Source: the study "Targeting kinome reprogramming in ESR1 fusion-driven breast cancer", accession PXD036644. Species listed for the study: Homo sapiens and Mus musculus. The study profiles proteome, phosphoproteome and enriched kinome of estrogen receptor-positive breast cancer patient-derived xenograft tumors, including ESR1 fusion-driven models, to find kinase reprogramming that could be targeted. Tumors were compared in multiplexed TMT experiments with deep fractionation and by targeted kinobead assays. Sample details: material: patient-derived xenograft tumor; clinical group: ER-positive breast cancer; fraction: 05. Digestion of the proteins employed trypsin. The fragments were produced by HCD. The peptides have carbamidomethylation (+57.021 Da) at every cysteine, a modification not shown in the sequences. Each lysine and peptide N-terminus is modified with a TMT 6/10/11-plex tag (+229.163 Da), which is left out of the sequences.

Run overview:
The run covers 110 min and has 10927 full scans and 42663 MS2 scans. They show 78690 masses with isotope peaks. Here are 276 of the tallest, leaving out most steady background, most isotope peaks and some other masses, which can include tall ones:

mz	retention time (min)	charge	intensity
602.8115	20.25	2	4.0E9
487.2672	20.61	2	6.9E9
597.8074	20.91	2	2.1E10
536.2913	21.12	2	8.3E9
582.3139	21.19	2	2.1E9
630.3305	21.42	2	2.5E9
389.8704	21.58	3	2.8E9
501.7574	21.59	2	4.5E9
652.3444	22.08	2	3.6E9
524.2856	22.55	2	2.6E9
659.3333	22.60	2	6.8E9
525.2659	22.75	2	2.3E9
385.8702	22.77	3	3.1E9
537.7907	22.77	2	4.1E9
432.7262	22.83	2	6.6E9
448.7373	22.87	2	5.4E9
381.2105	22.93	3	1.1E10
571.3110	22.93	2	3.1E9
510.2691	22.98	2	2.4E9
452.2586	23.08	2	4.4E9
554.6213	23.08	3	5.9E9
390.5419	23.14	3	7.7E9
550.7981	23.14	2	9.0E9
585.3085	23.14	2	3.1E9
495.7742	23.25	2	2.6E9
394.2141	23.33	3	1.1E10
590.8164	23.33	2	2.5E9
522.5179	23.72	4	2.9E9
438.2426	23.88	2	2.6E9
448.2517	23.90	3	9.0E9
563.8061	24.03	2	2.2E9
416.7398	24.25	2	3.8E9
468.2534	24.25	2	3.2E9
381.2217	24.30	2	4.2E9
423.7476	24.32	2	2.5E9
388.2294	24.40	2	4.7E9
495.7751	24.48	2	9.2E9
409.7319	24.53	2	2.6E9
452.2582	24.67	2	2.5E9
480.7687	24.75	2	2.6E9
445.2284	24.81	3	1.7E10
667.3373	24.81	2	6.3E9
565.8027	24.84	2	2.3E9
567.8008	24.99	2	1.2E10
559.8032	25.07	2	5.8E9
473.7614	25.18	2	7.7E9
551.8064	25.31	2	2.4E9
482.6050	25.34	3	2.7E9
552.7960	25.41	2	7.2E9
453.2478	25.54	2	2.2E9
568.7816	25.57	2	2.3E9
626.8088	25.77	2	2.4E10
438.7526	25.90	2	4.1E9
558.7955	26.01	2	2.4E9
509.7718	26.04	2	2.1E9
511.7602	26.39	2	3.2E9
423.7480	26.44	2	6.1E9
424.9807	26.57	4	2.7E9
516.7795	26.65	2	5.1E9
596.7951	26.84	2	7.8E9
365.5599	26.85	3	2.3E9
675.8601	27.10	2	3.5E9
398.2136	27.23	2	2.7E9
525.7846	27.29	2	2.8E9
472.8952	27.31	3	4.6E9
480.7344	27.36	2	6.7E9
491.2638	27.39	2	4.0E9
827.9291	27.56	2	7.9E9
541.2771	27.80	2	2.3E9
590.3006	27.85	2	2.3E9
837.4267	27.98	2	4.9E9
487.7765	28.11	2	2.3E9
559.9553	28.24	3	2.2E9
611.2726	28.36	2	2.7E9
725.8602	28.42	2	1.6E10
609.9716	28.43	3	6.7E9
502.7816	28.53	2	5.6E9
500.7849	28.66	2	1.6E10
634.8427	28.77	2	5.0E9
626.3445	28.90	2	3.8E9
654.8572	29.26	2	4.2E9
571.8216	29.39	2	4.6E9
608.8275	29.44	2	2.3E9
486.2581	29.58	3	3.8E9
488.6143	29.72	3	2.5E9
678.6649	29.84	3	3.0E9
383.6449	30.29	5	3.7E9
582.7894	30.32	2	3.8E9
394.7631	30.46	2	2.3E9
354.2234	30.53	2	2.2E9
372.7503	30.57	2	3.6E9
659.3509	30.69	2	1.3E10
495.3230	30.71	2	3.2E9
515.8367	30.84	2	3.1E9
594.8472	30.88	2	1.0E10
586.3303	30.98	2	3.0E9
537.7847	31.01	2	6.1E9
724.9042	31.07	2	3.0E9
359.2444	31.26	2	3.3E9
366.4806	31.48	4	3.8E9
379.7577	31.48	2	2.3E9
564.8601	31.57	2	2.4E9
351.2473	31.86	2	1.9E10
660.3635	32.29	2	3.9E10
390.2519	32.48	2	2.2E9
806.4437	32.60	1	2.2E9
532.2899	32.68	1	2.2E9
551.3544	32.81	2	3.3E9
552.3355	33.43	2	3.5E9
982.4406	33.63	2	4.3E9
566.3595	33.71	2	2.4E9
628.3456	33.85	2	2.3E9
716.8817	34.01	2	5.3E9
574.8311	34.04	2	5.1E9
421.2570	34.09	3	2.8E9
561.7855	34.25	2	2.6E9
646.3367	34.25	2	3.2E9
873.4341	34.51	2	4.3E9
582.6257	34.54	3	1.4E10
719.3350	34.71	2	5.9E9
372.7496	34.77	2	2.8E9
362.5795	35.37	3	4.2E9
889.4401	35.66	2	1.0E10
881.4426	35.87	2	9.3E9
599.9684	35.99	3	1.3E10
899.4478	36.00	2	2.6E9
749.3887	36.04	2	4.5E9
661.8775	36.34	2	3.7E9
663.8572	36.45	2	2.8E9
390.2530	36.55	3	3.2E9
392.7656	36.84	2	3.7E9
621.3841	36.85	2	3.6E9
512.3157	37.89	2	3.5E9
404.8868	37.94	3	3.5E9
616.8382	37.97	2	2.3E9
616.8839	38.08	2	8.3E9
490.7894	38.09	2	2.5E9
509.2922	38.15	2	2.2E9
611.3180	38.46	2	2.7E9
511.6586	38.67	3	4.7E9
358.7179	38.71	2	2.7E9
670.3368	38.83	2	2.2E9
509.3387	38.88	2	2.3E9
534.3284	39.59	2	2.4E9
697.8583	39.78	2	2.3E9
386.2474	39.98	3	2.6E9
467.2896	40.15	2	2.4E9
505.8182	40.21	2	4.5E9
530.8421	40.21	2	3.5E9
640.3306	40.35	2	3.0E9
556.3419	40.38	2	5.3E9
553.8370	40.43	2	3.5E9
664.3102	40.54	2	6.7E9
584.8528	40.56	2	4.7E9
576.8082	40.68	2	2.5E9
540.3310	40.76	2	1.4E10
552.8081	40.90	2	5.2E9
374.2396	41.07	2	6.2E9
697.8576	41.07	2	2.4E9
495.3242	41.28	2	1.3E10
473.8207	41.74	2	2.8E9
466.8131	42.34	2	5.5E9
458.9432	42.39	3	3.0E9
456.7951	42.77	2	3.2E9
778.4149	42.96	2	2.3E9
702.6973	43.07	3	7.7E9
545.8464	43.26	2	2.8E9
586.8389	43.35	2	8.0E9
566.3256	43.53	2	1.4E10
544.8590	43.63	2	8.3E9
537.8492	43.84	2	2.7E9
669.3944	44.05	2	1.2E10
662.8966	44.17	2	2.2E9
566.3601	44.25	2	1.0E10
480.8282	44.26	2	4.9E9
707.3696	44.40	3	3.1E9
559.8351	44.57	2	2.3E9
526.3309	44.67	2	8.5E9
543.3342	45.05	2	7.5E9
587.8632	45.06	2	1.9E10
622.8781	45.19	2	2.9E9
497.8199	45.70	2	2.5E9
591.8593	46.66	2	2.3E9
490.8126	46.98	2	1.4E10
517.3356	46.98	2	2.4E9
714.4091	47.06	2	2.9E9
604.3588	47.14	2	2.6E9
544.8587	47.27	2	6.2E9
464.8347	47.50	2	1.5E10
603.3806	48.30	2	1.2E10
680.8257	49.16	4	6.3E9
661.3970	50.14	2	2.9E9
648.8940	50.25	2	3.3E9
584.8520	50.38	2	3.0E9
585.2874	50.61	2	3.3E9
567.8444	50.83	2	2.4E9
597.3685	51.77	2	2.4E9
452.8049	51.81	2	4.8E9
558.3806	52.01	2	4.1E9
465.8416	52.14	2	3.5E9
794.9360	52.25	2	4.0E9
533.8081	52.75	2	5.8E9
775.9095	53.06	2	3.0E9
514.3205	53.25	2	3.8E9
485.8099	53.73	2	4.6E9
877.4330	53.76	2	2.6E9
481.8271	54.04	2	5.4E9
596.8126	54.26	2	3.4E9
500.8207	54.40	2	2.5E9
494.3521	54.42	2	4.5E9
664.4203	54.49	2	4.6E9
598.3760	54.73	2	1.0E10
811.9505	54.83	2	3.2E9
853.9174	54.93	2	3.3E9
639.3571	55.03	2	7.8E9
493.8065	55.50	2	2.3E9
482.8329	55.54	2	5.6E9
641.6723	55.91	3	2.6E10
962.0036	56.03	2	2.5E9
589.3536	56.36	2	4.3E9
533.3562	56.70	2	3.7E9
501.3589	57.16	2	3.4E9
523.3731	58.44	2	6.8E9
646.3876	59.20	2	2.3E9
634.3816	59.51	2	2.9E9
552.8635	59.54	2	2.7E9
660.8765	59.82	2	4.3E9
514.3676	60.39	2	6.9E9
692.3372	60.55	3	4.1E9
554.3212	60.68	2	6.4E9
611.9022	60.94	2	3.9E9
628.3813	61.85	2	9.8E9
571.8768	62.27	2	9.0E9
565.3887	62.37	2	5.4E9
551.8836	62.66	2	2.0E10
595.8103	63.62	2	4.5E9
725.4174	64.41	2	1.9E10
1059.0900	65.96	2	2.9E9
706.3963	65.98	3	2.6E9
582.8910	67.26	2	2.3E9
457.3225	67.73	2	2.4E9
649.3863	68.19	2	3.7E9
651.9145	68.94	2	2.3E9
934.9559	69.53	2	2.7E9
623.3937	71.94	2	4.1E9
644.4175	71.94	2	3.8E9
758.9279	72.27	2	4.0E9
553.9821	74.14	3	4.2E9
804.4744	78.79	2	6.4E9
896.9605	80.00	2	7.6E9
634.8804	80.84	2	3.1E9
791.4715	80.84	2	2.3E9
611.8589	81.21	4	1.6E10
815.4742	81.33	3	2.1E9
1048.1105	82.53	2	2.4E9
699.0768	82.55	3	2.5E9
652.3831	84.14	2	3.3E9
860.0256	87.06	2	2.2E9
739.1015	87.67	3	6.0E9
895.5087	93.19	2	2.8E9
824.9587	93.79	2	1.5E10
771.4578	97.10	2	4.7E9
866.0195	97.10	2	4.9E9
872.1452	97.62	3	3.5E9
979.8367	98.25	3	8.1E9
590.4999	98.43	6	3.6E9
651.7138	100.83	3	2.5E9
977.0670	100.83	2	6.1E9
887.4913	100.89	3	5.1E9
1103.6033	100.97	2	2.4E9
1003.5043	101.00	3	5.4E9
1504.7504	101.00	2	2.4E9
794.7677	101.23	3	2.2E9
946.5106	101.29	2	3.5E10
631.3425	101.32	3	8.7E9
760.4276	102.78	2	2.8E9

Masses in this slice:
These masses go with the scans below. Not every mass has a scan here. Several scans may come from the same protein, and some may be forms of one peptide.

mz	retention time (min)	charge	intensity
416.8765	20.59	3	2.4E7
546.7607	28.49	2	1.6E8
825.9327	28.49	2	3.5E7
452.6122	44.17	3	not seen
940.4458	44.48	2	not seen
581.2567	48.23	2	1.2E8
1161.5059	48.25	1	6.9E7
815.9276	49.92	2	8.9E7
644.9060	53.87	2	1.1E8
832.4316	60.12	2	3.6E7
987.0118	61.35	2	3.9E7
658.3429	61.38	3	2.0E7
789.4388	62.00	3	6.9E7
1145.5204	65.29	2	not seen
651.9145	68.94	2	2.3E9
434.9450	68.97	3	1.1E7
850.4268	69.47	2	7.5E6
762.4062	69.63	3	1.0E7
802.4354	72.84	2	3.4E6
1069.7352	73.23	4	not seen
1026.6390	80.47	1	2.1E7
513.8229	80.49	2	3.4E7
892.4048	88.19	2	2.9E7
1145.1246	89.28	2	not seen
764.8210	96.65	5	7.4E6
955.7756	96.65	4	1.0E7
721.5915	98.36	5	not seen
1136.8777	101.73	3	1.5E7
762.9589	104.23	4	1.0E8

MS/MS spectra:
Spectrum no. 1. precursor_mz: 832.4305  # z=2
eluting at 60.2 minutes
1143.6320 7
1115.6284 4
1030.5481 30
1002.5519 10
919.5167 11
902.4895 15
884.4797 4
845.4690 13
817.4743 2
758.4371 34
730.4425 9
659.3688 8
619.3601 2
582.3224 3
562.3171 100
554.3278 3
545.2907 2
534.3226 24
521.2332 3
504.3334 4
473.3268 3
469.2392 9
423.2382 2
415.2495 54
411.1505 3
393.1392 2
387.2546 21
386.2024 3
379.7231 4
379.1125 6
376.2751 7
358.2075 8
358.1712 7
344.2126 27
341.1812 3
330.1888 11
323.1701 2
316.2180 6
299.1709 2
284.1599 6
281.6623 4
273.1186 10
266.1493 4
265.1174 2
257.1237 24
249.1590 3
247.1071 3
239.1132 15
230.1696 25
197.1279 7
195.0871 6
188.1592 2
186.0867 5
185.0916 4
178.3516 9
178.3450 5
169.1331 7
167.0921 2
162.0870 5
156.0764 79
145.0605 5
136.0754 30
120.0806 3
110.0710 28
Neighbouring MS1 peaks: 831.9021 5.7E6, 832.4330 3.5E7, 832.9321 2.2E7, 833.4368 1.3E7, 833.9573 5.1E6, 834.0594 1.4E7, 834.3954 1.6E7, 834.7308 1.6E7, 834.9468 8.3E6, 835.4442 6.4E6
Fragment matches: 562.32 b(3), 156.08 y(1), 415.25 b(2), 758.44 b(5), 136.08 imm. Y, 1030.55 b(8), 110.07 imm. H, 344.21 b(1), 230.17 whole tag, 257.12 y(2), 534.32 a(3), 387.25 a(2), 239.11 y(2)-18, 902.49 b(7), 845.47 b(6), 273.12 int SGQ, 1002.55 a(8), 730.44 a(5), 469.24 int PVSGQ, 659.37 b(4), 169.13 int PV-28, 197.13 int PV, 358.17 y(3), 1143.63 b(9), 316.22 a(1), 284.16 int PVS, 145.06 int SG, 186.09 int GQ, 884.48 b(7)-18, 266.15 int PVS-18, 582.32 int PVSGQL, 521.23 y(4), 120.08 imm. F, 247.11 int YT-18, 341.18 int PVSG, 386.20 int SGQL, 545.29 b(3)-17, 265.12 int YT, 817.47 a(6), 299.17 int GQL
Peptide: NAFPVSGQLYTTH
Certainty: 99%
Other possibilities: -
Source protein: Golgi-specific brefeldin A-resistance guanine nucleotide exchange factor 1 (GBF1, Q92538)

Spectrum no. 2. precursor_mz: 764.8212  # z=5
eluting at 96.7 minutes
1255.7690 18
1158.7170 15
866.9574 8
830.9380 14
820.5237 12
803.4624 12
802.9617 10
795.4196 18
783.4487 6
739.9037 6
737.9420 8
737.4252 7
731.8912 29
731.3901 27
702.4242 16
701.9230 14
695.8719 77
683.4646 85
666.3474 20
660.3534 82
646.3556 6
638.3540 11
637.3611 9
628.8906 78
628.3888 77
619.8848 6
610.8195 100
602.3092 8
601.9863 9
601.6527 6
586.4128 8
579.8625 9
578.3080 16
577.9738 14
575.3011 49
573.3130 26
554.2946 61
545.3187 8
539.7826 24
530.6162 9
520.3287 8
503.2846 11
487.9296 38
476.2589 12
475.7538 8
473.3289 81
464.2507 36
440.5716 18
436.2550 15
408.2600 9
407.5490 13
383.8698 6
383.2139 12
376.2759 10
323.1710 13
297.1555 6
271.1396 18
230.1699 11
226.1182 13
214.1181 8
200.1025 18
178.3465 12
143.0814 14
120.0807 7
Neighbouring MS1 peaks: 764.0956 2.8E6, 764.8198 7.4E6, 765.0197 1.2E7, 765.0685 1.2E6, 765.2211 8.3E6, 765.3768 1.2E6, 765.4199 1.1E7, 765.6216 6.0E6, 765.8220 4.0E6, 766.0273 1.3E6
Fragment matches: 610.82 b(10)^2, 683.46 y(4), 660.35 b(11)^2, 473.33 y(2), 628.89 y(10)^2 isotope, 695.87 b(12)^2, 628.39 y(10)^2, 575.30 b(9)^2, 731.89 b(13)^2 isotope, 731.39 b(13)^2, 573.31 int PPGALH, 539.78 b(8)^2, 200.10 int AQ, 795.42 b(14)^2, 271.14 int QAA, 1255.77 y(10), 702.42 y(11)^2 isotope, 436.26 int PPGAL, 1158.72 y(9), 830.94 b(15)^2, 701.92 y(11)^2, 143.08 int AA, 226.12 int PGA, 323.17 int PPGA, 803.46 y(13)^2 isotope, 383.21 b(5)^2, 820.52 y(5), 476.26 int PGALH, 230.17 whole tag, 376.28 y(1), 802.96 y(13)^2, 637.36 b(4), 579.86 y(9)^2, 586.41 y(3), 602.31 b(10)-17^2, 475.75 b(7)^2, 214.12 int AAA, 120.08 imm. F
Peptide: AAQHQANQAAVAAQAAAAAATVMAFPPGALHPLPK
Certainty: 99%
Other possibilities: -
Source protein: Muscleblind-like protein 2 (MBNL2, Q5VZF2)

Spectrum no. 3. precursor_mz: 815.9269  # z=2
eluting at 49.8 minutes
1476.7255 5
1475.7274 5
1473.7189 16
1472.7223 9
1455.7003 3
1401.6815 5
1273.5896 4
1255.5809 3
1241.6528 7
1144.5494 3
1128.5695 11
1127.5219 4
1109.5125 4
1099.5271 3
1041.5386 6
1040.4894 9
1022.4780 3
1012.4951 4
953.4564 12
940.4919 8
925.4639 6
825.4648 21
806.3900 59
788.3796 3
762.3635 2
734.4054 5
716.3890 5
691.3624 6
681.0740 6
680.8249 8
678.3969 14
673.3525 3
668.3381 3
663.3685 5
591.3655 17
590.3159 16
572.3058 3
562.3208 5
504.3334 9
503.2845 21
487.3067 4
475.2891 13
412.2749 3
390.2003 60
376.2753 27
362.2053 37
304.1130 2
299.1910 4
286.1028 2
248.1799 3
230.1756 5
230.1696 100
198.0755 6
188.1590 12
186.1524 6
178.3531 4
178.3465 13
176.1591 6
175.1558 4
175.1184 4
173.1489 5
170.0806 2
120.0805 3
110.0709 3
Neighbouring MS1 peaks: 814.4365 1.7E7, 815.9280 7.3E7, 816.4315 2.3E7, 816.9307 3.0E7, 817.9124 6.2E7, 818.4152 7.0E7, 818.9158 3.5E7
Fragment matches: 230.17 whole tag, 390.20 b(1), 806.39 b(5), 362.21 a(1), 376.28 y(1), 825.46 y(5), 503.28 b(2), 591.37 y(3), 590.32 b(3), 678.40 y(4), 475.29 a(2), 953.46 b(6), 1128.57 y(8), 1040.49 b(7), 504.33 y(2), 940.49 y(6), 1241.65 y(9), 925.46 a(6), 691.36 b(4), 1041.54 y(7), 562.32 a(3), 663.37 a(4), 1012.50 a(7), 1109.51 b(8)-18, 487.31 y(2)-17, 1127.52 b(8), 1255.58 b(9), 120.08 imm. F, 673.35 b(4)-18, 1099.53 a(8), 788.38 b(5)-18, 572.31 b(3)-18, 1022.48 b(7)-18, 286.10 int STD-18, 304.11 int STD
Peptide: CLSTDFSSQK
Certainty: 99%
Other possibilities: -
Source protein: Grainyhead-like protein 2 homolog (GRHL2, Q6ISB3) (or a close relative)

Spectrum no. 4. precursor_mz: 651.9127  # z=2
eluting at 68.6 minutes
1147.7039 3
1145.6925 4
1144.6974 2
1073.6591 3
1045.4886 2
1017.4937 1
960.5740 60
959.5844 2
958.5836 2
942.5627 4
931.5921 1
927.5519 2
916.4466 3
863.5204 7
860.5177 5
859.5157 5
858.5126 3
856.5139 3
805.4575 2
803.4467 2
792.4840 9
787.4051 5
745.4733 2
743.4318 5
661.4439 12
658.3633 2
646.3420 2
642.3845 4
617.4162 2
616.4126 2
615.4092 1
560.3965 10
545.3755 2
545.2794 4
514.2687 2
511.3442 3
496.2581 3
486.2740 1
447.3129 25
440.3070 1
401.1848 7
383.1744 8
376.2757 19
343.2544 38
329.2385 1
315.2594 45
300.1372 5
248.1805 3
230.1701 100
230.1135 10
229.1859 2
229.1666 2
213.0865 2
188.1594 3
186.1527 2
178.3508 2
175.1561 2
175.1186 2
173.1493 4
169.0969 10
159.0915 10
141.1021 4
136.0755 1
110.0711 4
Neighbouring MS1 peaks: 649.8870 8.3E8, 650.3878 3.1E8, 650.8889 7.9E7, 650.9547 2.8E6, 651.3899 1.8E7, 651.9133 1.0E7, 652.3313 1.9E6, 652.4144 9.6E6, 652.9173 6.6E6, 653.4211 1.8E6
Fragment matches: 230.17 whole tag, 960.57 y(7), 315.26 a(1), 343.25 b(1), 447.31 y(2), 376.28 y(1), 661.44 y(4), 560.40 y(3), 169.10 int PA, 792.48 y(5), 401.18 int PAMT, 863.52 y(6), 300.14 int PAM, 743.43 b(5), 942.56 y(7)-18, 141.10 int PA-28, 642.38 b(4), 511.34 b(3), 856.51 b(6), 514.27 int PAMTI, 927.55 b(7), 440.31 b(2)
Peptide: IPAMTIAK
Certainty: 99%
Other possibilities: -
Source protein: 60 kDa heat shock protein, mitochondrial (HSPD1, P10809)

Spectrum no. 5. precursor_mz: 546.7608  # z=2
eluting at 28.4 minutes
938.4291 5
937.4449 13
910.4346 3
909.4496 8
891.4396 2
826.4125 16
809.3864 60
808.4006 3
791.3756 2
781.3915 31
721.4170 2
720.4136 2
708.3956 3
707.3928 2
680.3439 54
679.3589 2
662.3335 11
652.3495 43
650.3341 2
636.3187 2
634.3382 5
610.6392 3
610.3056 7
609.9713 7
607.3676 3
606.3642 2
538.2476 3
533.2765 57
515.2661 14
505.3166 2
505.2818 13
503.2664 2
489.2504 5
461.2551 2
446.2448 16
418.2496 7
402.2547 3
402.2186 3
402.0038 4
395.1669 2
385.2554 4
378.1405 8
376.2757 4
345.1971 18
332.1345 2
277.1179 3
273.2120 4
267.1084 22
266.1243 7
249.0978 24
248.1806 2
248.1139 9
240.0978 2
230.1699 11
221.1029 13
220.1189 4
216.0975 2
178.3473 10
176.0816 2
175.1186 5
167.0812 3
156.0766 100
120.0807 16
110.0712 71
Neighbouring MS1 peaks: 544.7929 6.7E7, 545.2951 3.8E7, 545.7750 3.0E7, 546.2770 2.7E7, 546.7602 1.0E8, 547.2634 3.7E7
Fragment matches: 156.08 y(1), 110.07 imm. H, 809.39 b(5), 533.28 b(3), 680.34 b(4), 652.35 a(4), 781.39 a(5), 267.11 y(2)-17, 345.20 b(1), 120.08 imm. F, 446.24 b(2), 515.27 b(3)-18, 505.28 a(3), 937.44 b(6), 230.17 whole tag, 662.33 b(4)-18, 909.45 a(6), 266.12 y(2)-18, 418.25 a(2), 538.25 parent-17^2, 277.12 int FE, 791.38 b(5)-18, 395.17 y(3)-18
Peptide: DTSFEQH
Certainty: 98%
Other possibilities: -
Source protein: Fatty acid synthase (FASN, P49327)

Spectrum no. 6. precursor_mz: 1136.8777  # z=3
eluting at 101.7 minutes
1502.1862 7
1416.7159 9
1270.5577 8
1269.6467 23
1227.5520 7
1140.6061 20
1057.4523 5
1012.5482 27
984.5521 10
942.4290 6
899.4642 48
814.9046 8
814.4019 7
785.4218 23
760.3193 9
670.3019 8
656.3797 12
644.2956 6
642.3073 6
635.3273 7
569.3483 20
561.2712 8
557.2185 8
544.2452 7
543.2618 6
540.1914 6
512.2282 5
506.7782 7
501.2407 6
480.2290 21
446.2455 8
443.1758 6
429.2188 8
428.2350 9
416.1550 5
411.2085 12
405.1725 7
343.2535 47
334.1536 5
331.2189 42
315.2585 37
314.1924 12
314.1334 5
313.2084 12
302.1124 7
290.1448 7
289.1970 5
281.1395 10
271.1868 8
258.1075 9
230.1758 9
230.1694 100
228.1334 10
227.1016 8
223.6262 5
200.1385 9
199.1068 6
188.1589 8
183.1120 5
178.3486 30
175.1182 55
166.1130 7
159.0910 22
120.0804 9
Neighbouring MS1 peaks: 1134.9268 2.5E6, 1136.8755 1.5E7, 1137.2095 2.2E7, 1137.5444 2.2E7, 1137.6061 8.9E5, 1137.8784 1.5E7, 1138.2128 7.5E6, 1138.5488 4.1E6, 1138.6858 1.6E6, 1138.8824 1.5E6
Fragment matches: 230.17 whole tag, 175.12 y(1), 899.46 b(6), 343.25 b(1), 331.22 y(2), 315.26 a(1), 1012.55 b(7), 785.42 b(5), 1269.65 b(9), 159.09 imm. W, 480.23 y(8)-64^2, 1140.61 b(8), 569.35 b(3), 313.21 y(2)-18, 656.38 b(4), 314.19 y(2)-17, 228.13 int NL, 281.14 y(4)^2, 984.55 a(7), 258.11 int QE, 200.14 int NL-28, 1416.72 b(10), 760.32 y(6)-17, 120.08 imm. F, 428.24 y(3)-18, 561.27 y(4), 446.25 y(3), 670.30 int PESENL, 227.10 int PE, 429.22 y(3)-17, 557.22 int PESEN, 544.25 y(4)-17, 166.11 y(2)^2, 302.11 int WD, 405.17 int QEF, 543.26 y(4)-18, 443.18 int PESE, 199.11 int PE-28, 314.13 int PES, 223.63 y(3)^2, 334.15 int FW, 416.16 int WDN, 512.23 y(8)^2
Peptide: LPESENLQEFWDNLIGGVDM[+15.9949]VTDDDRR
Certainty: 99%
Other possibilities: -
Source protein: Fatty acid synthase (FASN, P49327)

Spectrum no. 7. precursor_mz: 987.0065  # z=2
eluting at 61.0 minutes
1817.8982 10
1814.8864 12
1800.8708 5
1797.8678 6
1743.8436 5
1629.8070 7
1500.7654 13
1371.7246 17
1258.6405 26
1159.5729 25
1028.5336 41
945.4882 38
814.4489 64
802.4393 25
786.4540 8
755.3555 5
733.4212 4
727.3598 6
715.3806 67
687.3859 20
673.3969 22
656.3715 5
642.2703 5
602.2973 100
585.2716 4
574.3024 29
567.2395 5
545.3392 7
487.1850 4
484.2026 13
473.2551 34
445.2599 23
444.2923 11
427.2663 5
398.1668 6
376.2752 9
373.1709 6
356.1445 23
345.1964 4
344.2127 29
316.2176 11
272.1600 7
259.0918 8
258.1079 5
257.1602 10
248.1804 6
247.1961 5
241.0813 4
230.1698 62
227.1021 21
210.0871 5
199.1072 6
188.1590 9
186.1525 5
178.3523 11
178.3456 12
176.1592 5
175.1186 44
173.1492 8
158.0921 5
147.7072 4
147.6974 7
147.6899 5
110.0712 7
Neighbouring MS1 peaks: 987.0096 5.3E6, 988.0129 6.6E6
Fragment matches: 602.30 b(3), 715.38 b(4), 814.45 b(5), 230.17 whole tag, 175.12 y(1), 1028.53 y(9), 945.49 b(6), 473.26 b(2), 344.21 b(1), 574.30 a(3), 1258.64 y(11), 802.44 y(7), 1159.57 y(10), 356.14 int PEE, 445.26 a(2), 673.40 y(6), 227.10 int PE, 687.39 a(4), 1371.72 y(12), 484.20 int PEEQ, 1500.77 y(13), 316.22 a(1), 444.29 y(4), 257.16 y(2)-17, 786.45 a(5), 259.09 int EE, 1629.81 y(14), 272.16 int TGL, 545.34 y(5), 199.11 int PE-28, 158.09 y(1)-17, 427.27 y(4)-17, 258.11 int EQ, 656.37 y(6)-17, 642.27 int PEEQTG, 585.27 b(3)-17, 487.19 int MPEE, 241.08 int EE-18
Peptide: NEEIVMPEEQTGLVR
Certainty: 90%
Other possibilities: -
Source protein: Golgi-specific brefeldin A-resistance guanine nucleotide exchange factor 1 (GBF1, Q92538)

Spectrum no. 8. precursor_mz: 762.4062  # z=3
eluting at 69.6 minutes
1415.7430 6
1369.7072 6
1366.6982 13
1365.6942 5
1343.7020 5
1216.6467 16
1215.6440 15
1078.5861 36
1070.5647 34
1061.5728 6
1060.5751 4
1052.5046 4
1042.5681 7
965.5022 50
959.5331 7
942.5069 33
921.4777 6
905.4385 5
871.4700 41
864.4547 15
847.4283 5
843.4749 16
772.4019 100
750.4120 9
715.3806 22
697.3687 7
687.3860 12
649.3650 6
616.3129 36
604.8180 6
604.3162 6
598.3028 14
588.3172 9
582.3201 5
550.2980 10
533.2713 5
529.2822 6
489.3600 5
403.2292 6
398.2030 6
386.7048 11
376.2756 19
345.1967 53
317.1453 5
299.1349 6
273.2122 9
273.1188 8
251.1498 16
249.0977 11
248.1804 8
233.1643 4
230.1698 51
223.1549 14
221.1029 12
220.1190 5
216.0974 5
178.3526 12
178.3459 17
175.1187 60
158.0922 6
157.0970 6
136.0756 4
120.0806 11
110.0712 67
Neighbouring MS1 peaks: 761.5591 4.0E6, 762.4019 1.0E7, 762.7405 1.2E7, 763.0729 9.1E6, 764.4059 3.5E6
Fragment matches: 772.40 b(6), 110.07 imm. H, 175.12 y(1), 345.20 b(1), 230.17 whole tag, 965.50 y(8), 871.47 b(7), 1078.59 y(9), 616.31 b(4), 1070.56 b(9), 942.51 b(8), 715.38 b(5), 843.47 a(7), 1216.65 y(10) isotope, 251.15 int HL, 864.45 y(7), 1215.64 y(10), 598.30 b(4)-18, 223.15 int HL-28, 687.39 a(5), 120.08 imm. F, 550.30 y(4), 750.41 y(6), 588.32 a(4), 273.12 y(2)-17, 697.37 b(5)-18, 1042.57 a(9), 158.09 y(1)-17, 529.28 b(3), 157.10 int VG, 649.37 y(5), 403.23 y(3), 604.82 b(10)^2 isotope, 1061.57 y(9)-18 isotope, 604.32 b(10)^2, 299.13 int TNT-18, 317.15 int TNT, 533.27 y(4)-17, 1343.70 y(11), 216.10 int TN, 847.43 y(7)-17, 1060.58 y(9)-18
Peptide: DPSSVGVAQHLTNTVFIDR
Certainty: 99%
Other possibilities: -
Source protein: Isoform 2 of Splicing regulatory glutamine/lysine-rich protein 1 (SREK1, Q8WXA9-2) (or a close relative)

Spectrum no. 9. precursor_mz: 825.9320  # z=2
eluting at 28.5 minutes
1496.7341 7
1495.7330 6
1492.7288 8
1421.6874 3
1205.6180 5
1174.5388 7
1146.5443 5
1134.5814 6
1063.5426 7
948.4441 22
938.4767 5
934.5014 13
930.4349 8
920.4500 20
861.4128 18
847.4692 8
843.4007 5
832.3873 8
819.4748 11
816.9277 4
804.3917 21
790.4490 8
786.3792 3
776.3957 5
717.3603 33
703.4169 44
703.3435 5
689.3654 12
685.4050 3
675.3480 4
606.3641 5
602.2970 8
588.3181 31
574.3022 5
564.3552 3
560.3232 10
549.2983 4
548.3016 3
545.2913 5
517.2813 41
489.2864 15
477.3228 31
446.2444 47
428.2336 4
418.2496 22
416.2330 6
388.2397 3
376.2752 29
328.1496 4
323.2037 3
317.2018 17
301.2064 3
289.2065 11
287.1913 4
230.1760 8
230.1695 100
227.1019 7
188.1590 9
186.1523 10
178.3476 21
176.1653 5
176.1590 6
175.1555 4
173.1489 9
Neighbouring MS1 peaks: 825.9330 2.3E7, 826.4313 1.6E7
Fragment matches: 230.17 whole tag, 477.32 y(2), 376.28 y(1), 804.39 a(6), 819.47 y(6), 832.39 b(6), 602.30 b(4), 1174.54 b(10), 416.23 b(2), 574.30 a(4), 1146.54 a(10), 703.34 b(5), 287.19 b(1), 816.93 parent-18^2, 675.35 a(5), 388.24 a(2), 564.36 y(3)
Peptide: GEGETEPGTSTK
Certainty: 90%
Other possibilities: -
Source protein: ATP-binding cassette sub-family C member 6 (ABCC6, O95255)

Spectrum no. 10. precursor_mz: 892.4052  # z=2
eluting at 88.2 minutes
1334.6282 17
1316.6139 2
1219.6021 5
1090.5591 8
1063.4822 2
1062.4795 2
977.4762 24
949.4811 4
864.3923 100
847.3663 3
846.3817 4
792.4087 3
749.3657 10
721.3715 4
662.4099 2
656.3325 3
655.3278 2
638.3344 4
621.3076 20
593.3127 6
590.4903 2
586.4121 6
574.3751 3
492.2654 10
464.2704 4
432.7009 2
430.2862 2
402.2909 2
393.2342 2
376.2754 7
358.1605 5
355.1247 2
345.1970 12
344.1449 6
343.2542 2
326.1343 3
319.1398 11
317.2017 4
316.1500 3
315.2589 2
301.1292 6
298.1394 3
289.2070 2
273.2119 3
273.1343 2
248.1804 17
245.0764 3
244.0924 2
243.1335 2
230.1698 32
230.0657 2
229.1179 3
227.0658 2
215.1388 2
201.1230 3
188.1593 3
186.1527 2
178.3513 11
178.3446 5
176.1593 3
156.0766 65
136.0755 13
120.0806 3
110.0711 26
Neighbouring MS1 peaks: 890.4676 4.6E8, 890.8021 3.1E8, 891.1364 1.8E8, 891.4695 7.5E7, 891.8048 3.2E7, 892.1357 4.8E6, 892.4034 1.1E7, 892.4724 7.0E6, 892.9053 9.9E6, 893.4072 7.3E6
Fragment matches: 864.39 b(5), 156.08 y(1), 230.17 whole tag, 110.07 imm. H, 977.48 b(6), 621.31 b(3), 1334.63 b(9), 136.08 imm. Y, 345.20 b(1), 319.14 y(2), 492.27 b(2), 749.37 b(4), 1090.56 b(7), 301.13 y(2)-18, 593.31 a(3), 358.16 int LED, 1219.60 b(8), 317.20 a(1), 464.27 a(2), 721.37 a(4), 949.48 a(6), 846.38 b(5)-18, 120.08 imm. F, 229.12 int DI, 847.37 b(5)-17, 245.08 int ED, 201.12 int DI-28, 244.09 int QD, 243.13 int LE, 227.07 int ED-18, 1316.61 b(9)-18, 215.14 int LE-28
Peptide: DFEQDILEDMYH
Certainty: 99%
Other possibilities: -
Source protein: Golgi-specific brefeldin A-resistance guanine nucleotide exchange factor 1 (GBF1, Q92538)

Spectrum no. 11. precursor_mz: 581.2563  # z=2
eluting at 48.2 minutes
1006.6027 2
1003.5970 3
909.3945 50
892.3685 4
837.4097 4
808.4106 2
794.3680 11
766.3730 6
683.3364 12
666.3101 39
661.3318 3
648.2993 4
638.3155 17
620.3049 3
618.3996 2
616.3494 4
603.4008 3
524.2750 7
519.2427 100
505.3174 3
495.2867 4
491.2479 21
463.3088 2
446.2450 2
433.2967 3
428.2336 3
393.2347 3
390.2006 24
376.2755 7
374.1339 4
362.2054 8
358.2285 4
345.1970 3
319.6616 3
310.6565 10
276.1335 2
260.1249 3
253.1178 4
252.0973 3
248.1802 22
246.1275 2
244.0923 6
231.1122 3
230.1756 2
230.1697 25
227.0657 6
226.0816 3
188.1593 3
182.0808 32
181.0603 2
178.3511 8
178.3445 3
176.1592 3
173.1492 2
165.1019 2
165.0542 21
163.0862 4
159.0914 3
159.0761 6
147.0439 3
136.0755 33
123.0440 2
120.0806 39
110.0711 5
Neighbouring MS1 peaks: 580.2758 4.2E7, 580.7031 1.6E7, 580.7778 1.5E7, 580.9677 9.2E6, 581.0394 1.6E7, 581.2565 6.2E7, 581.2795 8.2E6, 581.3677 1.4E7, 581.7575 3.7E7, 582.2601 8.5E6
Fragment matches: 519.24 b(2), 909.39 b(5), 666.31 b(3), 120.08 imm. F, 136.08 imm. Y, 182.08 y(1), 230.17 whole tag, 390.20 b(1), 491.25 a(2), 638.32 a(3), 794.37 b(4), 362.21 a(1), 244.09 int QD, 766.37 a(4), 892.37 b(5)-17, 253.12 y(2), 648.30 b(3)-18, 276.13 int FQ
Peptide: CEFQDAY
Certainty: 98%
Other possibilities: -
Source protein: 60 kDa heat shock protein, mitochondrial (HSPD1, P10809)

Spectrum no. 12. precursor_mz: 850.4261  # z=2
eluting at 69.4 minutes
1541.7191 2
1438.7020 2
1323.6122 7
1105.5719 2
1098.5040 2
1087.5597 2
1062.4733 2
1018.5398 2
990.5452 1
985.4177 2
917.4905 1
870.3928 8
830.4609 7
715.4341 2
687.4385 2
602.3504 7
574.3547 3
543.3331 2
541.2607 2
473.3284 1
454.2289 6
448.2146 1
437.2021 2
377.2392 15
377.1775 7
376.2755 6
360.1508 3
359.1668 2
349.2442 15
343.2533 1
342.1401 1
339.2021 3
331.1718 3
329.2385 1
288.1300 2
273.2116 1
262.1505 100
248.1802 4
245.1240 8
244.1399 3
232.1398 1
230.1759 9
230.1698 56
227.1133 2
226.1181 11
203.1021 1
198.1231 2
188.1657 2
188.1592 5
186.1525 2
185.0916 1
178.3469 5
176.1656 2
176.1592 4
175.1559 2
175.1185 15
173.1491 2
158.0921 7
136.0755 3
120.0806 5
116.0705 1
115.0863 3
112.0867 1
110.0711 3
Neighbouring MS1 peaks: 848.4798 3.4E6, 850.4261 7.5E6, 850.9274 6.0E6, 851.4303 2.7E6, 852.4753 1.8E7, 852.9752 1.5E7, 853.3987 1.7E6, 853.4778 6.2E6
Fragment matches: 262.15 y(2), 230.17 whole tag, 377.24 b(1), 175.12 y(1), 349.24 a(1), 226.12 int PQ, 245.12 y(2)-17, 870.39 y(8), 377.18 y(3), 1323.61 y(12), 830.46 b(5), 158.09 y(1)-17, 602.35 b(3), 454.23 int PQLD, 120.08 imm. F, 360.15 y(3)-17, 339.20 int PQL, 574.35 a(3), 244.14 y(2)-18, 1438.70 b(11), 359.17 y(3)-18, 198.12 int PQ-28, 1087.56 b(8)-18, 715.43 b(4), 1098.50 y(10), 985.42 y(9), 1105.57 b(8), 687.44 a(4), 1018.54 b(7), 541.26 int PQLDS, 112.09 imm. R-17, 917.49 b(6), 990.55 a(7), 448.21 y(4)
Peptide: FPQLDSTSFAN[+0.9840]SR
Certainty: 99%
Other possibilities: -
Source protein: Fatty acid synthase (FASN, P49327)

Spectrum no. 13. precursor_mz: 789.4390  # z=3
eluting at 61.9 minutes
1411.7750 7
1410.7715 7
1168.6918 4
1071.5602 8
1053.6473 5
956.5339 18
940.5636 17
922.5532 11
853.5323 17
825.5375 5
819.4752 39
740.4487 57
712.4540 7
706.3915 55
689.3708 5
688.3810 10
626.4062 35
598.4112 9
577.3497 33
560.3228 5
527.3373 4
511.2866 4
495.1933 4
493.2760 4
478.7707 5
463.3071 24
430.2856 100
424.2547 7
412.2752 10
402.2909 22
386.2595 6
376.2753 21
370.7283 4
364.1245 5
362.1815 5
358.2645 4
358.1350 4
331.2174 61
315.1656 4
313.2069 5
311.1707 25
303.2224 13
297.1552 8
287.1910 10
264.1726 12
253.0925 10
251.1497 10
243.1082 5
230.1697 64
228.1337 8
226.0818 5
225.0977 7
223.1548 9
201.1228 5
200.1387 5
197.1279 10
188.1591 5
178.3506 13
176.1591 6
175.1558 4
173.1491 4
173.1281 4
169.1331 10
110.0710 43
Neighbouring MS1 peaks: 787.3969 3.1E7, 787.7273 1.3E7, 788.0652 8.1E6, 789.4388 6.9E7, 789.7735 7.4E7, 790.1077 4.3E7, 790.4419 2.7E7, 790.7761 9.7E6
Fragment matches: 430.29 b(2), 230.17 whole tag, 331.22 b(1), 740.45 b(5), 706.39 y(4), 110.07 imm. H, 819.48 y(5), 626.41 b(4), 577.35 y(3), 311.17 int PVN, 463.31 y(2), 402.29 a(2), 376.28 y(1), 956.53 y(6), 853.53 b(6), 940.56 b(7), 303.22 a(1), 922.55 b(7)-18, 169.13 int VP-28, 412.28 b(2)-18, 688.38 y(4)-18, 253.09 int DH, 197.13 int VP, 251.15 int HL, 223.15 y(2)-18^2, 598.41 a(4), 228.13 int NL, 297.16 int NLS-18, 1071.56 y(7), 1411.78 b(11) isotope, 1410.77 b(11), 225.10 int DH-28, 712.45 a(5), 424.25 int PVNL, 243.11 int NQ, 478.77 y(6)^2, 825.54 a(6), 560.32 y(3)-17, 689.37 y(4)-17, 201.12 int LS, 200.14 int NL-28, 1053.65 b(8), 173.13 int LS-28, 315.17 int NLS, 358.14 int NQD, 495.19 int NQDH, 527.34 b(3), 358.26 y(1)-18, 511.29 int PVNLS
Peptide: TVPVNLSLNQDHLENSK
Certainty: 99%
Other possibilities: -
Source protein: Grainyhead-like protein 2 homolog (GRHL2, Q6ISB3)

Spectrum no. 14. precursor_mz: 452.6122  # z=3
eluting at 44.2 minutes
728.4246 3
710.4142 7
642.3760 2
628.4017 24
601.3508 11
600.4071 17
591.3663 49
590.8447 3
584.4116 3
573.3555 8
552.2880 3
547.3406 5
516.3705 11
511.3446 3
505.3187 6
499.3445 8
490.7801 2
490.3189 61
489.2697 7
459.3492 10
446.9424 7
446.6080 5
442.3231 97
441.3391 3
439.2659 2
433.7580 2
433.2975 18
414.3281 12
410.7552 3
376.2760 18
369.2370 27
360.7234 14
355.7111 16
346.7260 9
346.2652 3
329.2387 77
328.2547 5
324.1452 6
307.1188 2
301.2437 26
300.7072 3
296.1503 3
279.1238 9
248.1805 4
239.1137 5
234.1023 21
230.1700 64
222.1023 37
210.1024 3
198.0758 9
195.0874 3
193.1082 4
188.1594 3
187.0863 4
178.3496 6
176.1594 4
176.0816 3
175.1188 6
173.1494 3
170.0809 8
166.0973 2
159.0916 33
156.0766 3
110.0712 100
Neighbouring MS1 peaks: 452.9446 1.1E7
Fragment matches: 110.07 imm. H, 442.32 b(2), 329.24 b(1), 230.17 whole tag, 490.32 y(3), 591.37 y(4), 159.09 imm. W, 301.24 a(1), 628.40 b(3), 376.28 y(1), 433.30 y(2), 600.41 a(3), 355.71 y(5)-18^2, 414.33 a(2), 573.36 y(4)-18, 446.94 parent-18^3 isotope, 710.41 y(5)-18, 324.15 int WH, 239.11 int HT, 446.61 parent-18^3, 296.15 int WH-28, 728.42 y(5), 490.78 b(7)^2, 433.76 b(5)^2
Peptide: VLWHTGGK
Certainty: 99%
Other possibilities: -
Source protein: Fatty acid synthase (FASN, P49327)

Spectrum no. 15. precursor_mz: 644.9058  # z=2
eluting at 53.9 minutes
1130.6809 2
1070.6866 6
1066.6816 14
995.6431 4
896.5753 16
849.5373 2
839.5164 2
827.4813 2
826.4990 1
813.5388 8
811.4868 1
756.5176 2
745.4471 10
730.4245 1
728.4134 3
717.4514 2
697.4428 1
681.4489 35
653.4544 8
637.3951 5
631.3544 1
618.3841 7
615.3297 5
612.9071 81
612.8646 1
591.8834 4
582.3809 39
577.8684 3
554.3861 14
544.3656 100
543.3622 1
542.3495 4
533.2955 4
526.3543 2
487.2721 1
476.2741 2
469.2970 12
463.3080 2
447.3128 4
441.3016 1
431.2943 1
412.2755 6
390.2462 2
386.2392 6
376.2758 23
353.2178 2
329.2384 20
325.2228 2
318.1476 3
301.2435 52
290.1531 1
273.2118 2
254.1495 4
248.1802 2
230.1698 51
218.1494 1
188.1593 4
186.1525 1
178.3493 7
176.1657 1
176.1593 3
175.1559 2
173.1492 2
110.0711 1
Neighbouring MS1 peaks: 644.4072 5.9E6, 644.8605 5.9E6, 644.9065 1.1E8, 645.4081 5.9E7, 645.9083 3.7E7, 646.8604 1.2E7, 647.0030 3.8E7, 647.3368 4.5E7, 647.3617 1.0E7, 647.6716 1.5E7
Fragment matches: 544.37 y(3), 612.91 parent-64^2, 301.24 a(1), 230.17 whole tag, 582.38 b(4)-64, 681.45 b(5)-64, 376.28 y(1), 329.24 b(1), 896.58 y(7)-64, 469.30 b(3)-64, 745.45 b(5), 813.54 y(6), 412.28 b(2)-64, 533.30 b(3), 447.31 y(2), 318.15 int M[+15.9949]GL, 476.27 b(2), 849.54 b(7)-64, 756.52 y(5), 717.45 a(5), 526.35 y(3)-18
Peptide: VM[+15.9949]GLVPAK
Certainty: 99%
Other possibilities: -
Source protein: Fatty acid synthase (FASN, P49327)

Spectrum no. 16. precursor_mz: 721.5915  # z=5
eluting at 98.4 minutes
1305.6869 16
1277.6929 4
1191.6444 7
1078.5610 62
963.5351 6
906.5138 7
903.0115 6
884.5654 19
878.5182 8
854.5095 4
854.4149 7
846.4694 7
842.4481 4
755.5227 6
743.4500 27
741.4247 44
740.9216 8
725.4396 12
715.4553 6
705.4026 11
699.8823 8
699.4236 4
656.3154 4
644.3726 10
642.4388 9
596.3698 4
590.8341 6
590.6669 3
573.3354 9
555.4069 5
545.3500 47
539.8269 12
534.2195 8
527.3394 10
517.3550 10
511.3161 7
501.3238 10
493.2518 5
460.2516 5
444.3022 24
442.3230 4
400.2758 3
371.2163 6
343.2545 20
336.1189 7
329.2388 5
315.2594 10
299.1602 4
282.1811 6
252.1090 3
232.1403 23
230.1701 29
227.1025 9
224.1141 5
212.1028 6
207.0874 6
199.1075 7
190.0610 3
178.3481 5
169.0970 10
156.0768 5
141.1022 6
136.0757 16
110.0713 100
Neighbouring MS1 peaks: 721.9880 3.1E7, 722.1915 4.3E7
Fragment matches: 110.07 imm. H, 741.42 y(7), 230.17 whole tag, 232.14 y(2), 884.57 b(6), 539.83 b(8)^2, 705.40 b(10)^2, 644.37 y(6), 642.44 b(4), 573.34 y(5), 740.92 b(11)^2, 846.47 b(13)^2, 511.32 b(7)^2, 282.18 int IPA, 371.22 y(7)^2, 755.52 b(5), 903.01 b(14)^2, 555.41 b(3), 460.25 y(4), 329.24 b(1), 442.32 b(2), 596.37 b(9)^2, 854.51 y(8)
Peptide: VLLSLEHGLW[+31.9898]APNLHFHSPNPEIPALLDGR
Certainty: 90%
Other possibilities: -
Source protein: Fatty acid synthase (FASN, P49327)

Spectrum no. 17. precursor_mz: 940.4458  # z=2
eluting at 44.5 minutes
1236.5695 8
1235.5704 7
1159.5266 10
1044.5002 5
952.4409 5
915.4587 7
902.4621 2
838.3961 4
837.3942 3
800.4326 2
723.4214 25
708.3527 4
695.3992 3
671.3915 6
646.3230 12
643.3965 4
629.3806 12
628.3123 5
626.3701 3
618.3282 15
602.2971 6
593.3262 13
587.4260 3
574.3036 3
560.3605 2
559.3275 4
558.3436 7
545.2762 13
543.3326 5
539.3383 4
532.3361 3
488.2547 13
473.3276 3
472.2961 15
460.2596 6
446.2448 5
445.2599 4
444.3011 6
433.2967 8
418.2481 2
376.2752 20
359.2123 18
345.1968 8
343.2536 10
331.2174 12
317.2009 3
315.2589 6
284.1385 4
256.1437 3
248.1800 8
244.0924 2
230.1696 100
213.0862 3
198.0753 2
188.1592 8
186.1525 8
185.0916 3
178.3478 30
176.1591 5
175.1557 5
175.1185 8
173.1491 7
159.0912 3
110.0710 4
Fragment matches: 230.17 whole tag, 376.28 y(1), 359.21 b(1), 618.33 a(4), 488.25 b(2), 593.33 y(3), 545.28 b(3), 646.32 b(4), 331.22 a(1), 433.30 y(2), 460.26 a(2), 628.31 b(4)-18, 708.35 y(4), 159.09 imm. W, 837.39 y(5)
Peptide: EEGTPWNEDCGK
Certainty: 99%
Other possibilities: -
Source protein: Nucleolar protein 8 (NOL8, Q76FK4)

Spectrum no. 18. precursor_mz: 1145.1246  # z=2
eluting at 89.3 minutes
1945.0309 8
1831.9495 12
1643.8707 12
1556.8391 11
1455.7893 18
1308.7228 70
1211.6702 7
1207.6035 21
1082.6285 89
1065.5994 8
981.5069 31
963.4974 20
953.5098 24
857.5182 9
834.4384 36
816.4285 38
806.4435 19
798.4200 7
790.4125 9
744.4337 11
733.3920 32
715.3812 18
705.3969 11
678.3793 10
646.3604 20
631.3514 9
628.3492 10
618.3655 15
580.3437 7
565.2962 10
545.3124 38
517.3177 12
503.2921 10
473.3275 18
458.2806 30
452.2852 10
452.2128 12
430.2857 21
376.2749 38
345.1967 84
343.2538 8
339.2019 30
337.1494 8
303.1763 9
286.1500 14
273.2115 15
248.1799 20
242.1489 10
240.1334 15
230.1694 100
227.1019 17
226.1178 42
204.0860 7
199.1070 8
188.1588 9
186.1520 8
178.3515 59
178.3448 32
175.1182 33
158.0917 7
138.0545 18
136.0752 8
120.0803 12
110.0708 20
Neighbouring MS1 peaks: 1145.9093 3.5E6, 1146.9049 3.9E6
Fragment matches: 230.17 whole tag, 1082.63 y(9), 345.20 b(1), 1308.72 y(11), 226.12 int PQ, 545.31 b(3), 816.43 b(6)-18, 834.44 b(6), 175.12 y(1), 733.39 b(5), 981.51 b(7), 458.28 b(2), 339.20 int PQL, 953.51 a(7), 1207.60 b(9), 430.29 a(2), 646.36 b(4), 963.50 b(7)-18, 806.44 a(6), 715.38 b(5)-18, 1455.79 y(12), 227.10 int PE, 618.37 a(4), 286.15 y(2)-17, 1831.95 y(16), 120.08 imm. F, 517.32 a(3), 452.21 int PEPQ, 1643.87 y(14), 705.40 a(5), 1556.84 y(13), 744.43 y(6), 678.38 int PEPQLL, 452.29 int PQLL, 242.15 int QL, 628.35 b(4)-18, 503.29 y(4), 565.30 int PEPQL, 631.35 y(5), 303.18 y(2), 857.52 y(7), 1945.03 y(17), 1065.60 y(9)-17, 199.11 int PE-28, 580.34 int PQLLQ, 1211.67 y(10), 158.09 y(1)-17
Peptide: DLSTSTFPEPQLLQSIQR
Certainty: 90%
Other possibilities: -
Source protein: Immunity-related GTPase family M protein 3 (Igtp, Q9DCE9, Mus musculus) (or a close relative)

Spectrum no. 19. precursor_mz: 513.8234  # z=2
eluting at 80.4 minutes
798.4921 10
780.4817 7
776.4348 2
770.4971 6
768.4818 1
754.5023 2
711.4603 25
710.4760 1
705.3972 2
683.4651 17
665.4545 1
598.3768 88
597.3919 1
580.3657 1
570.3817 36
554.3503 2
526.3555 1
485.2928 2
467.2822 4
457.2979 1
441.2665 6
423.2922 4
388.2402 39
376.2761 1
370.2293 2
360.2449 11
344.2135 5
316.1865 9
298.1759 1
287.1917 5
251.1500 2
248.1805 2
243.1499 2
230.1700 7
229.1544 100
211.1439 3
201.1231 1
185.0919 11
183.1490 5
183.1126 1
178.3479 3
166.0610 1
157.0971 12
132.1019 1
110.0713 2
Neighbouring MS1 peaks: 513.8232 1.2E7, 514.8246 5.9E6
Fragment matches: 229.15 y(2), 598.38 b(4), 388.24 b(2), 570.38 a(4), 711.46 b(5), 683.47 a(5), 157.10 int SP-28, 185.09 int SP, 360.24 a(2), 798.49 b(6), 316.19 y(3), 780.48 b(6)-18, 230.17 whole tag, 770.50 a(6), 287.19 b(1), 467.28 b(3)-18, 211.14 y(2)-18, 370.23 b(2)-18, 485.29 b(3), 580.37 b(4)-18, 201.12 int IS, 132.10 y(1), 298.18 y(3)-18, 457.30 a(3), 183.11 int IS-18
Peptide: GTPLISPL
Certainty: 99%
Other possibilities: -
Source protein: Fatty acid synthase (FASN, P49327)

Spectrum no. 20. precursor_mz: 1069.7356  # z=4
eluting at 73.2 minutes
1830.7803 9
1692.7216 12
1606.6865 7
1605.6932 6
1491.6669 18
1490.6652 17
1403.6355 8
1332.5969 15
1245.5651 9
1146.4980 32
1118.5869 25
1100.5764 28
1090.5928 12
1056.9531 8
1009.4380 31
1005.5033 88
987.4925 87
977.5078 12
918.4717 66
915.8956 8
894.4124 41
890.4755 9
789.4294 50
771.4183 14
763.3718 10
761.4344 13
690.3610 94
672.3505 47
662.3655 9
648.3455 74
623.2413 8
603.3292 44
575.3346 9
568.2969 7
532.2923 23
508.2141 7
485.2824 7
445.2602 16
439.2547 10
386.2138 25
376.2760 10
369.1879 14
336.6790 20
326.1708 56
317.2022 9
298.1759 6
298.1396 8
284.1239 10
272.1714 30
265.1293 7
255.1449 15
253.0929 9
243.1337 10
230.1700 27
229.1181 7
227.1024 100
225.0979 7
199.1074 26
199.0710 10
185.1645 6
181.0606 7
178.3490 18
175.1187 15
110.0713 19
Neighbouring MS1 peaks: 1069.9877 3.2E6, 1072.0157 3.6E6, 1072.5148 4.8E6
Fragment matches: 227.10 int PE, 690.36 b(5), 1005.50 b(8), 987.49 b(8)-18, 648.35 y(5), 918.47 b(7), 326.17 int PEV, 789.43 b(6), 672.35 b(5)-18, 603.33 b(4), 894.41 y(7), 1146.50 y(9), 1009.44 y(8), 272.17 y(2), 1100.58 b(9)-18, 230.17 whole tag, 199.11 int PE-28, 386.21 y(3), 1118.59 b(9), 532.29 b(3), 110.07 imm. H, 1491.67 y(13) isotope, 1490.67 y(13), 445.26 b(2), 1332.60 y(11), 175.12 y(1), 255.14 y(2)-17, 771.42 b(6)-18, 369.19 y(3)-17, 761.43 a(6), 977.51 a(8), 1090.59 a(9), 1692.72 y(15), 284.12 int PAD, 439.25 int IPEV, 243.13 int LE, 763.37 y(6), 1245.57 y(10), 253.09 int DH, 662.37 a(5), 317.20 b(1), 890.48 a(7), 575.33 a(4), 623.24 int PADHSD, 1056.95 y(19)^2, 1403.64 y(12), 225.10 int HS, 229.12 int VE, 485.28 y(4), 1606.69 y(14) isotope, 568.30 int PEVLE, 508.21 int PADHS, 298.18 int SIP, 1605.69 y(14)
Peptide: SQSASVESIPEVLEECTSPADHSDSASVHDMDYVNPR via the M+1 peak
Certainty: 99%
Other possibilities: -
Source protein: Golgi-specific brefeldin A-resistance guanine nucleotide exchange factor 1 (GBF1, Q92538)

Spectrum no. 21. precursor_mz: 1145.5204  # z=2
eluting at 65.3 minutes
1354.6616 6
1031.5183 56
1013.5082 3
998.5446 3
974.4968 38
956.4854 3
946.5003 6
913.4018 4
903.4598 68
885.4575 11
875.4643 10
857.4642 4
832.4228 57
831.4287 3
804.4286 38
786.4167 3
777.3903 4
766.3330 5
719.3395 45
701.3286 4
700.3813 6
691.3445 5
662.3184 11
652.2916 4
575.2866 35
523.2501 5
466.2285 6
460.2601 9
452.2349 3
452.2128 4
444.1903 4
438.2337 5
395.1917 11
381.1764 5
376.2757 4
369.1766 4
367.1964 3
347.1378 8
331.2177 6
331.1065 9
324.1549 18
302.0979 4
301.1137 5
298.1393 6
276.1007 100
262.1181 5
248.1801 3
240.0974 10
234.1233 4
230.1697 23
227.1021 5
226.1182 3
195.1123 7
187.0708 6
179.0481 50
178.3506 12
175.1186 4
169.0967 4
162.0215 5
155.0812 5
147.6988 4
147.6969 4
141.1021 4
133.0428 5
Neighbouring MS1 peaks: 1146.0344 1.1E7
Fragment matches: 276.10 y(2), 903.46 b(7), 832.42 b(6), 1031.52 b(9), 179.05 y(1), 719.34 b(5), 974.50 b(8), 804.43 a(6), 575.29 b(3), 230.17 whole tag, 324.15 int PPE, 395.19 int PPEA, 662.32 b(4), 885.46 b(7)-18, 875.46 a(7), 460.26 b(2), 347.14 y(3), 195.11 int PP, 298.14 int PEA, 946.50 a(8), 187.07 int GE, 1354.66 b(12), 466.23 int PPEAA, 331.22 b(1), 691.34 a(5), 262.12 int NF, 523.25 int PPEAAG, 133.04 imm. C(cam), 301.11 int GEN, 155.08 int GP, 227.10 int PE, 381.18 int GPPE, 701.33 b(5)-18, 169.10 int AP, 369.18 int PEAA, 141.10 int AP-28, 234.12 int NF-28, 1013.51 b(9)-18, 956.49 b(8)-18, 226.12 int AGP
Peptide: TEDSGLAAGPPEAAGENFAPC
Certainty: 99%
Other possibilities: -
Source protein: FLYWCH family member 2 (FLYWCH2, Q96CP2)

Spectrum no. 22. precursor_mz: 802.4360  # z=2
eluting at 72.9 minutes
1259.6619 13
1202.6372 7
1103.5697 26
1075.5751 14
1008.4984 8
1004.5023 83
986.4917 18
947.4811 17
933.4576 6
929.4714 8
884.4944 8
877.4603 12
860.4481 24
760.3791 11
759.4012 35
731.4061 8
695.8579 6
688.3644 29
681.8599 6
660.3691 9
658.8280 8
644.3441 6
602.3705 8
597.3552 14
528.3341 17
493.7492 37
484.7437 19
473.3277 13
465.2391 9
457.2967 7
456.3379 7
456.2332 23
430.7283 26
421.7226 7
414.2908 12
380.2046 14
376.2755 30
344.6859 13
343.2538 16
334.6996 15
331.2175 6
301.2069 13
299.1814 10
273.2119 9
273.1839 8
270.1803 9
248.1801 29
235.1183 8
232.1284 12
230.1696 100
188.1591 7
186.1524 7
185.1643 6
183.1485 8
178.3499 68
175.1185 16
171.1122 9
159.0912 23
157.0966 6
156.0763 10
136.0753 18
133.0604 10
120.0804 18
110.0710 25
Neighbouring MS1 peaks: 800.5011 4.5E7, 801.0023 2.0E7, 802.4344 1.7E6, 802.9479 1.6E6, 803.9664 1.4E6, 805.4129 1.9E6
Fragment matches: 230.17 whole tag, 1004.50 b(8), 759.40 b(5), 688.36 b(4), 1103.57 b(9), 860.45 b(6), 986.49 b(8)-18, 528.33 b(3), 947.48 b(7), 1075.58 a(9), 301.21 b(1), 1259.66 b(11), 232.13 y(2), 414.29 b(2), 133.06 y(1), 270.18 int VGL, 273.21 a(1), 660.37 a(4), 731.41 a(5), 929.47 b(7)-18, 1202.64 b(10)
Peptide: AINCATSGVVGLVN
Certainty: 99%
Other possibilities: -
Source protein: Fatty acid synthase (FASN, P49327)

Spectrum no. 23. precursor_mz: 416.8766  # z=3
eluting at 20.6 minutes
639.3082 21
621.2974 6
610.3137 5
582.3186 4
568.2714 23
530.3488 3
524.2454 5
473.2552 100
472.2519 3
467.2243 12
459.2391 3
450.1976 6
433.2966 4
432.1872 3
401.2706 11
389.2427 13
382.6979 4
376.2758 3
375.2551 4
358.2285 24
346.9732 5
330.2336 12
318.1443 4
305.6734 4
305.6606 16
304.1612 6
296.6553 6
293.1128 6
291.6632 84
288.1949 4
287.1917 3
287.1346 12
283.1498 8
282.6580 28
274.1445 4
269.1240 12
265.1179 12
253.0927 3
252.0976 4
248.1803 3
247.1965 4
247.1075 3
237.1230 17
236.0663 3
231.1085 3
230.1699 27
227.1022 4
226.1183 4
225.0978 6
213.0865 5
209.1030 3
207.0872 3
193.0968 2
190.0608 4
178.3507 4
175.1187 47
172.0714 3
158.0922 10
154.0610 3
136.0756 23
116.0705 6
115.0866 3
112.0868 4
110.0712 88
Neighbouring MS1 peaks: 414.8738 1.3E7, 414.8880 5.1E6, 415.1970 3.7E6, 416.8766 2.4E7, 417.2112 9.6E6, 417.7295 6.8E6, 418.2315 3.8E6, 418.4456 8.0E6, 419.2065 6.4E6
Fragment matches: 473.26 b(2), 110.07 imm. H, 175.12 y(1), 230.17 whole tag, 358.23 b(1), 568.27 y(4), 136.08 imm. Y, 639.31 y(5), 237.12 int TY-28, 305.66 b(3)^2, 265.12 int TY, 287.13 y(2)-17, 330.23 a(1), 467.22 y(3), 158.09 y(1)-17, 293.11 int YE, 296.66 b(3)-18^2, 450.20 y(3)-17, 225.10 int DH-28, 304.16 y(2), 621.30 y(5)-18, 610.31 b(3), 112.09 imm. R-17, 582.32 a(3), 382.70 b(5)-18^2, 209.10 int HA, 253.09 int DH, 247.11 int TY-18
Peptide: QDHATYER
Certainty: 99%
Other possibilities: -
Source protein: Nucleolar protein 8 (NOL8, Q76FK4)

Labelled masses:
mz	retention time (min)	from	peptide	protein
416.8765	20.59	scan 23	QDHATYER	NOL8
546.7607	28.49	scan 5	DTSFEQH	FASN
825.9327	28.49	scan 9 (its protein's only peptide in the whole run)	GEGETEPGTSTK	ABCC6 (rests on one peptide)
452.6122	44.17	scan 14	VLWHTGGK	FASN
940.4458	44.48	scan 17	EEGTPWNEDCGK	NOL8
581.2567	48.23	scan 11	CEFQDAY	HSPD1
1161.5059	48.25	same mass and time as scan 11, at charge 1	CEFQDAY	HSPD1
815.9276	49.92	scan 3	CLSTDFSSQK	GRHL2 (or a close relative)
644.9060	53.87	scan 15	VM[+15.9949]GLVPAK	FASN
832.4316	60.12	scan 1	NAFPVSGQLYTTH	GBF1
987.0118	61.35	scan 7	NEEIVMPEEQTGLVR	GBF1
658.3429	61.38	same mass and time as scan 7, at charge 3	NEEIVMPEEQTGLVR	GBF1
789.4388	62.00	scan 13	TVPVNLSLNQDHLENSK	GRHL2
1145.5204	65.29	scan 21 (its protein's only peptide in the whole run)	TEDSGLAAGPPEAAGENFAPC	FLYWCH2 (rests on one peptide)
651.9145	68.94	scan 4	IPAMTIAK	HSPD1
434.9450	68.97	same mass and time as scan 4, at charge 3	IPAMTIAK	HSPD1
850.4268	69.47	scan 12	FPQLDSTSFAN[+0.9840]SR	FASN
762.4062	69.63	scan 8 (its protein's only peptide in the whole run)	DPSSVGVAQHLTNTVFIDR	SREK1 (or a close relative) (rests on one peptide)
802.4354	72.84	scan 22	AINCATSGVVGLVN	FASN
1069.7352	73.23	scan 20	SQSASVESIPEVLEECTSPADHSDSASVHDMDYVNPR via the M+1 peak	GBF1
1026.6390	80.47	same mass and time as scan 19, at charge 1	GTPLISPL	FASN
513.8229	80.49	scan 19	GTPLISPL	FASN
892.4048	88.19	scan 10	DFEQDILEDMYH	GBF1
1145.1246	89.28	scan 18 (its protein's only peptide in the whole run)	DLSTSTFPEPQLLQSIQR	Igtp (or a close relative) (rests on one peptide)
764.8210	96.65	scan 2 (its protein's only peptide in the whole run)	AAQHQANQAAVAAQAAAAAATVMAFPPGALHPLPK	MBNL2 (rests on one peptide)
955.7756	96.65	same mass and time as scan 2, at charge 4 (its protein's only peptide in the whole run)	AAQHQANQAAVAAQAAAAAATVMAFPPGALHPLPK	MBNL2 (rests on one peptide)
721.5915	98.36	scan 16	VLLSLEHGLW[+31.9898]APNLHFHSPNPEIPALLDGR	FASN
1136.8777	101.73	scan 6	LPESENLQEFWDNLIGGVDM[+15.9949]VTDDDRR	FASN
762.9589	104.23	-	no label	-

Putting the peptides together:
- Scans 1, 7, 10 and 20: 4 peptides of Golgi-specific brefeldin A-resistance guanine nucleotide exchange factor 1 (GBF1, Q92538). These scans cover residues 346-382, 563-575, 867-878 and 882-896 of its 1860 residues.
- Scans 3 and 13: 2 peptides of Grainyhead-like protein 2 homolog (GRHL2, Q6ISB3). These scans cover residues 119-135 and 373-382 of its 625 residues. 1 of the peptides could also come from a close relative.
- Scans 4 and 11: 2 peptides of 60 kDa heat shock protein, mitochondrial (HSPD1, P10809). These scans cover residues 237-243 and 474-481 of its 573 residues.
- Scans 5, 6, 12, 14, 15, 16, 19 and 22: 8 peptides of Fatty acid synthase (FASN, P49327). These scans cover residues 13-39, 344-373, 826-833, 1445-1458, 1613-1620 and 1712-1739 of its 2511 residues.
- Scans 17 and 23: 2 peptides of Nucleolar protein 8 (NOL8, Q76FK4). These scans cover residues 952-959 and 1011-1022 of its 1167 residues.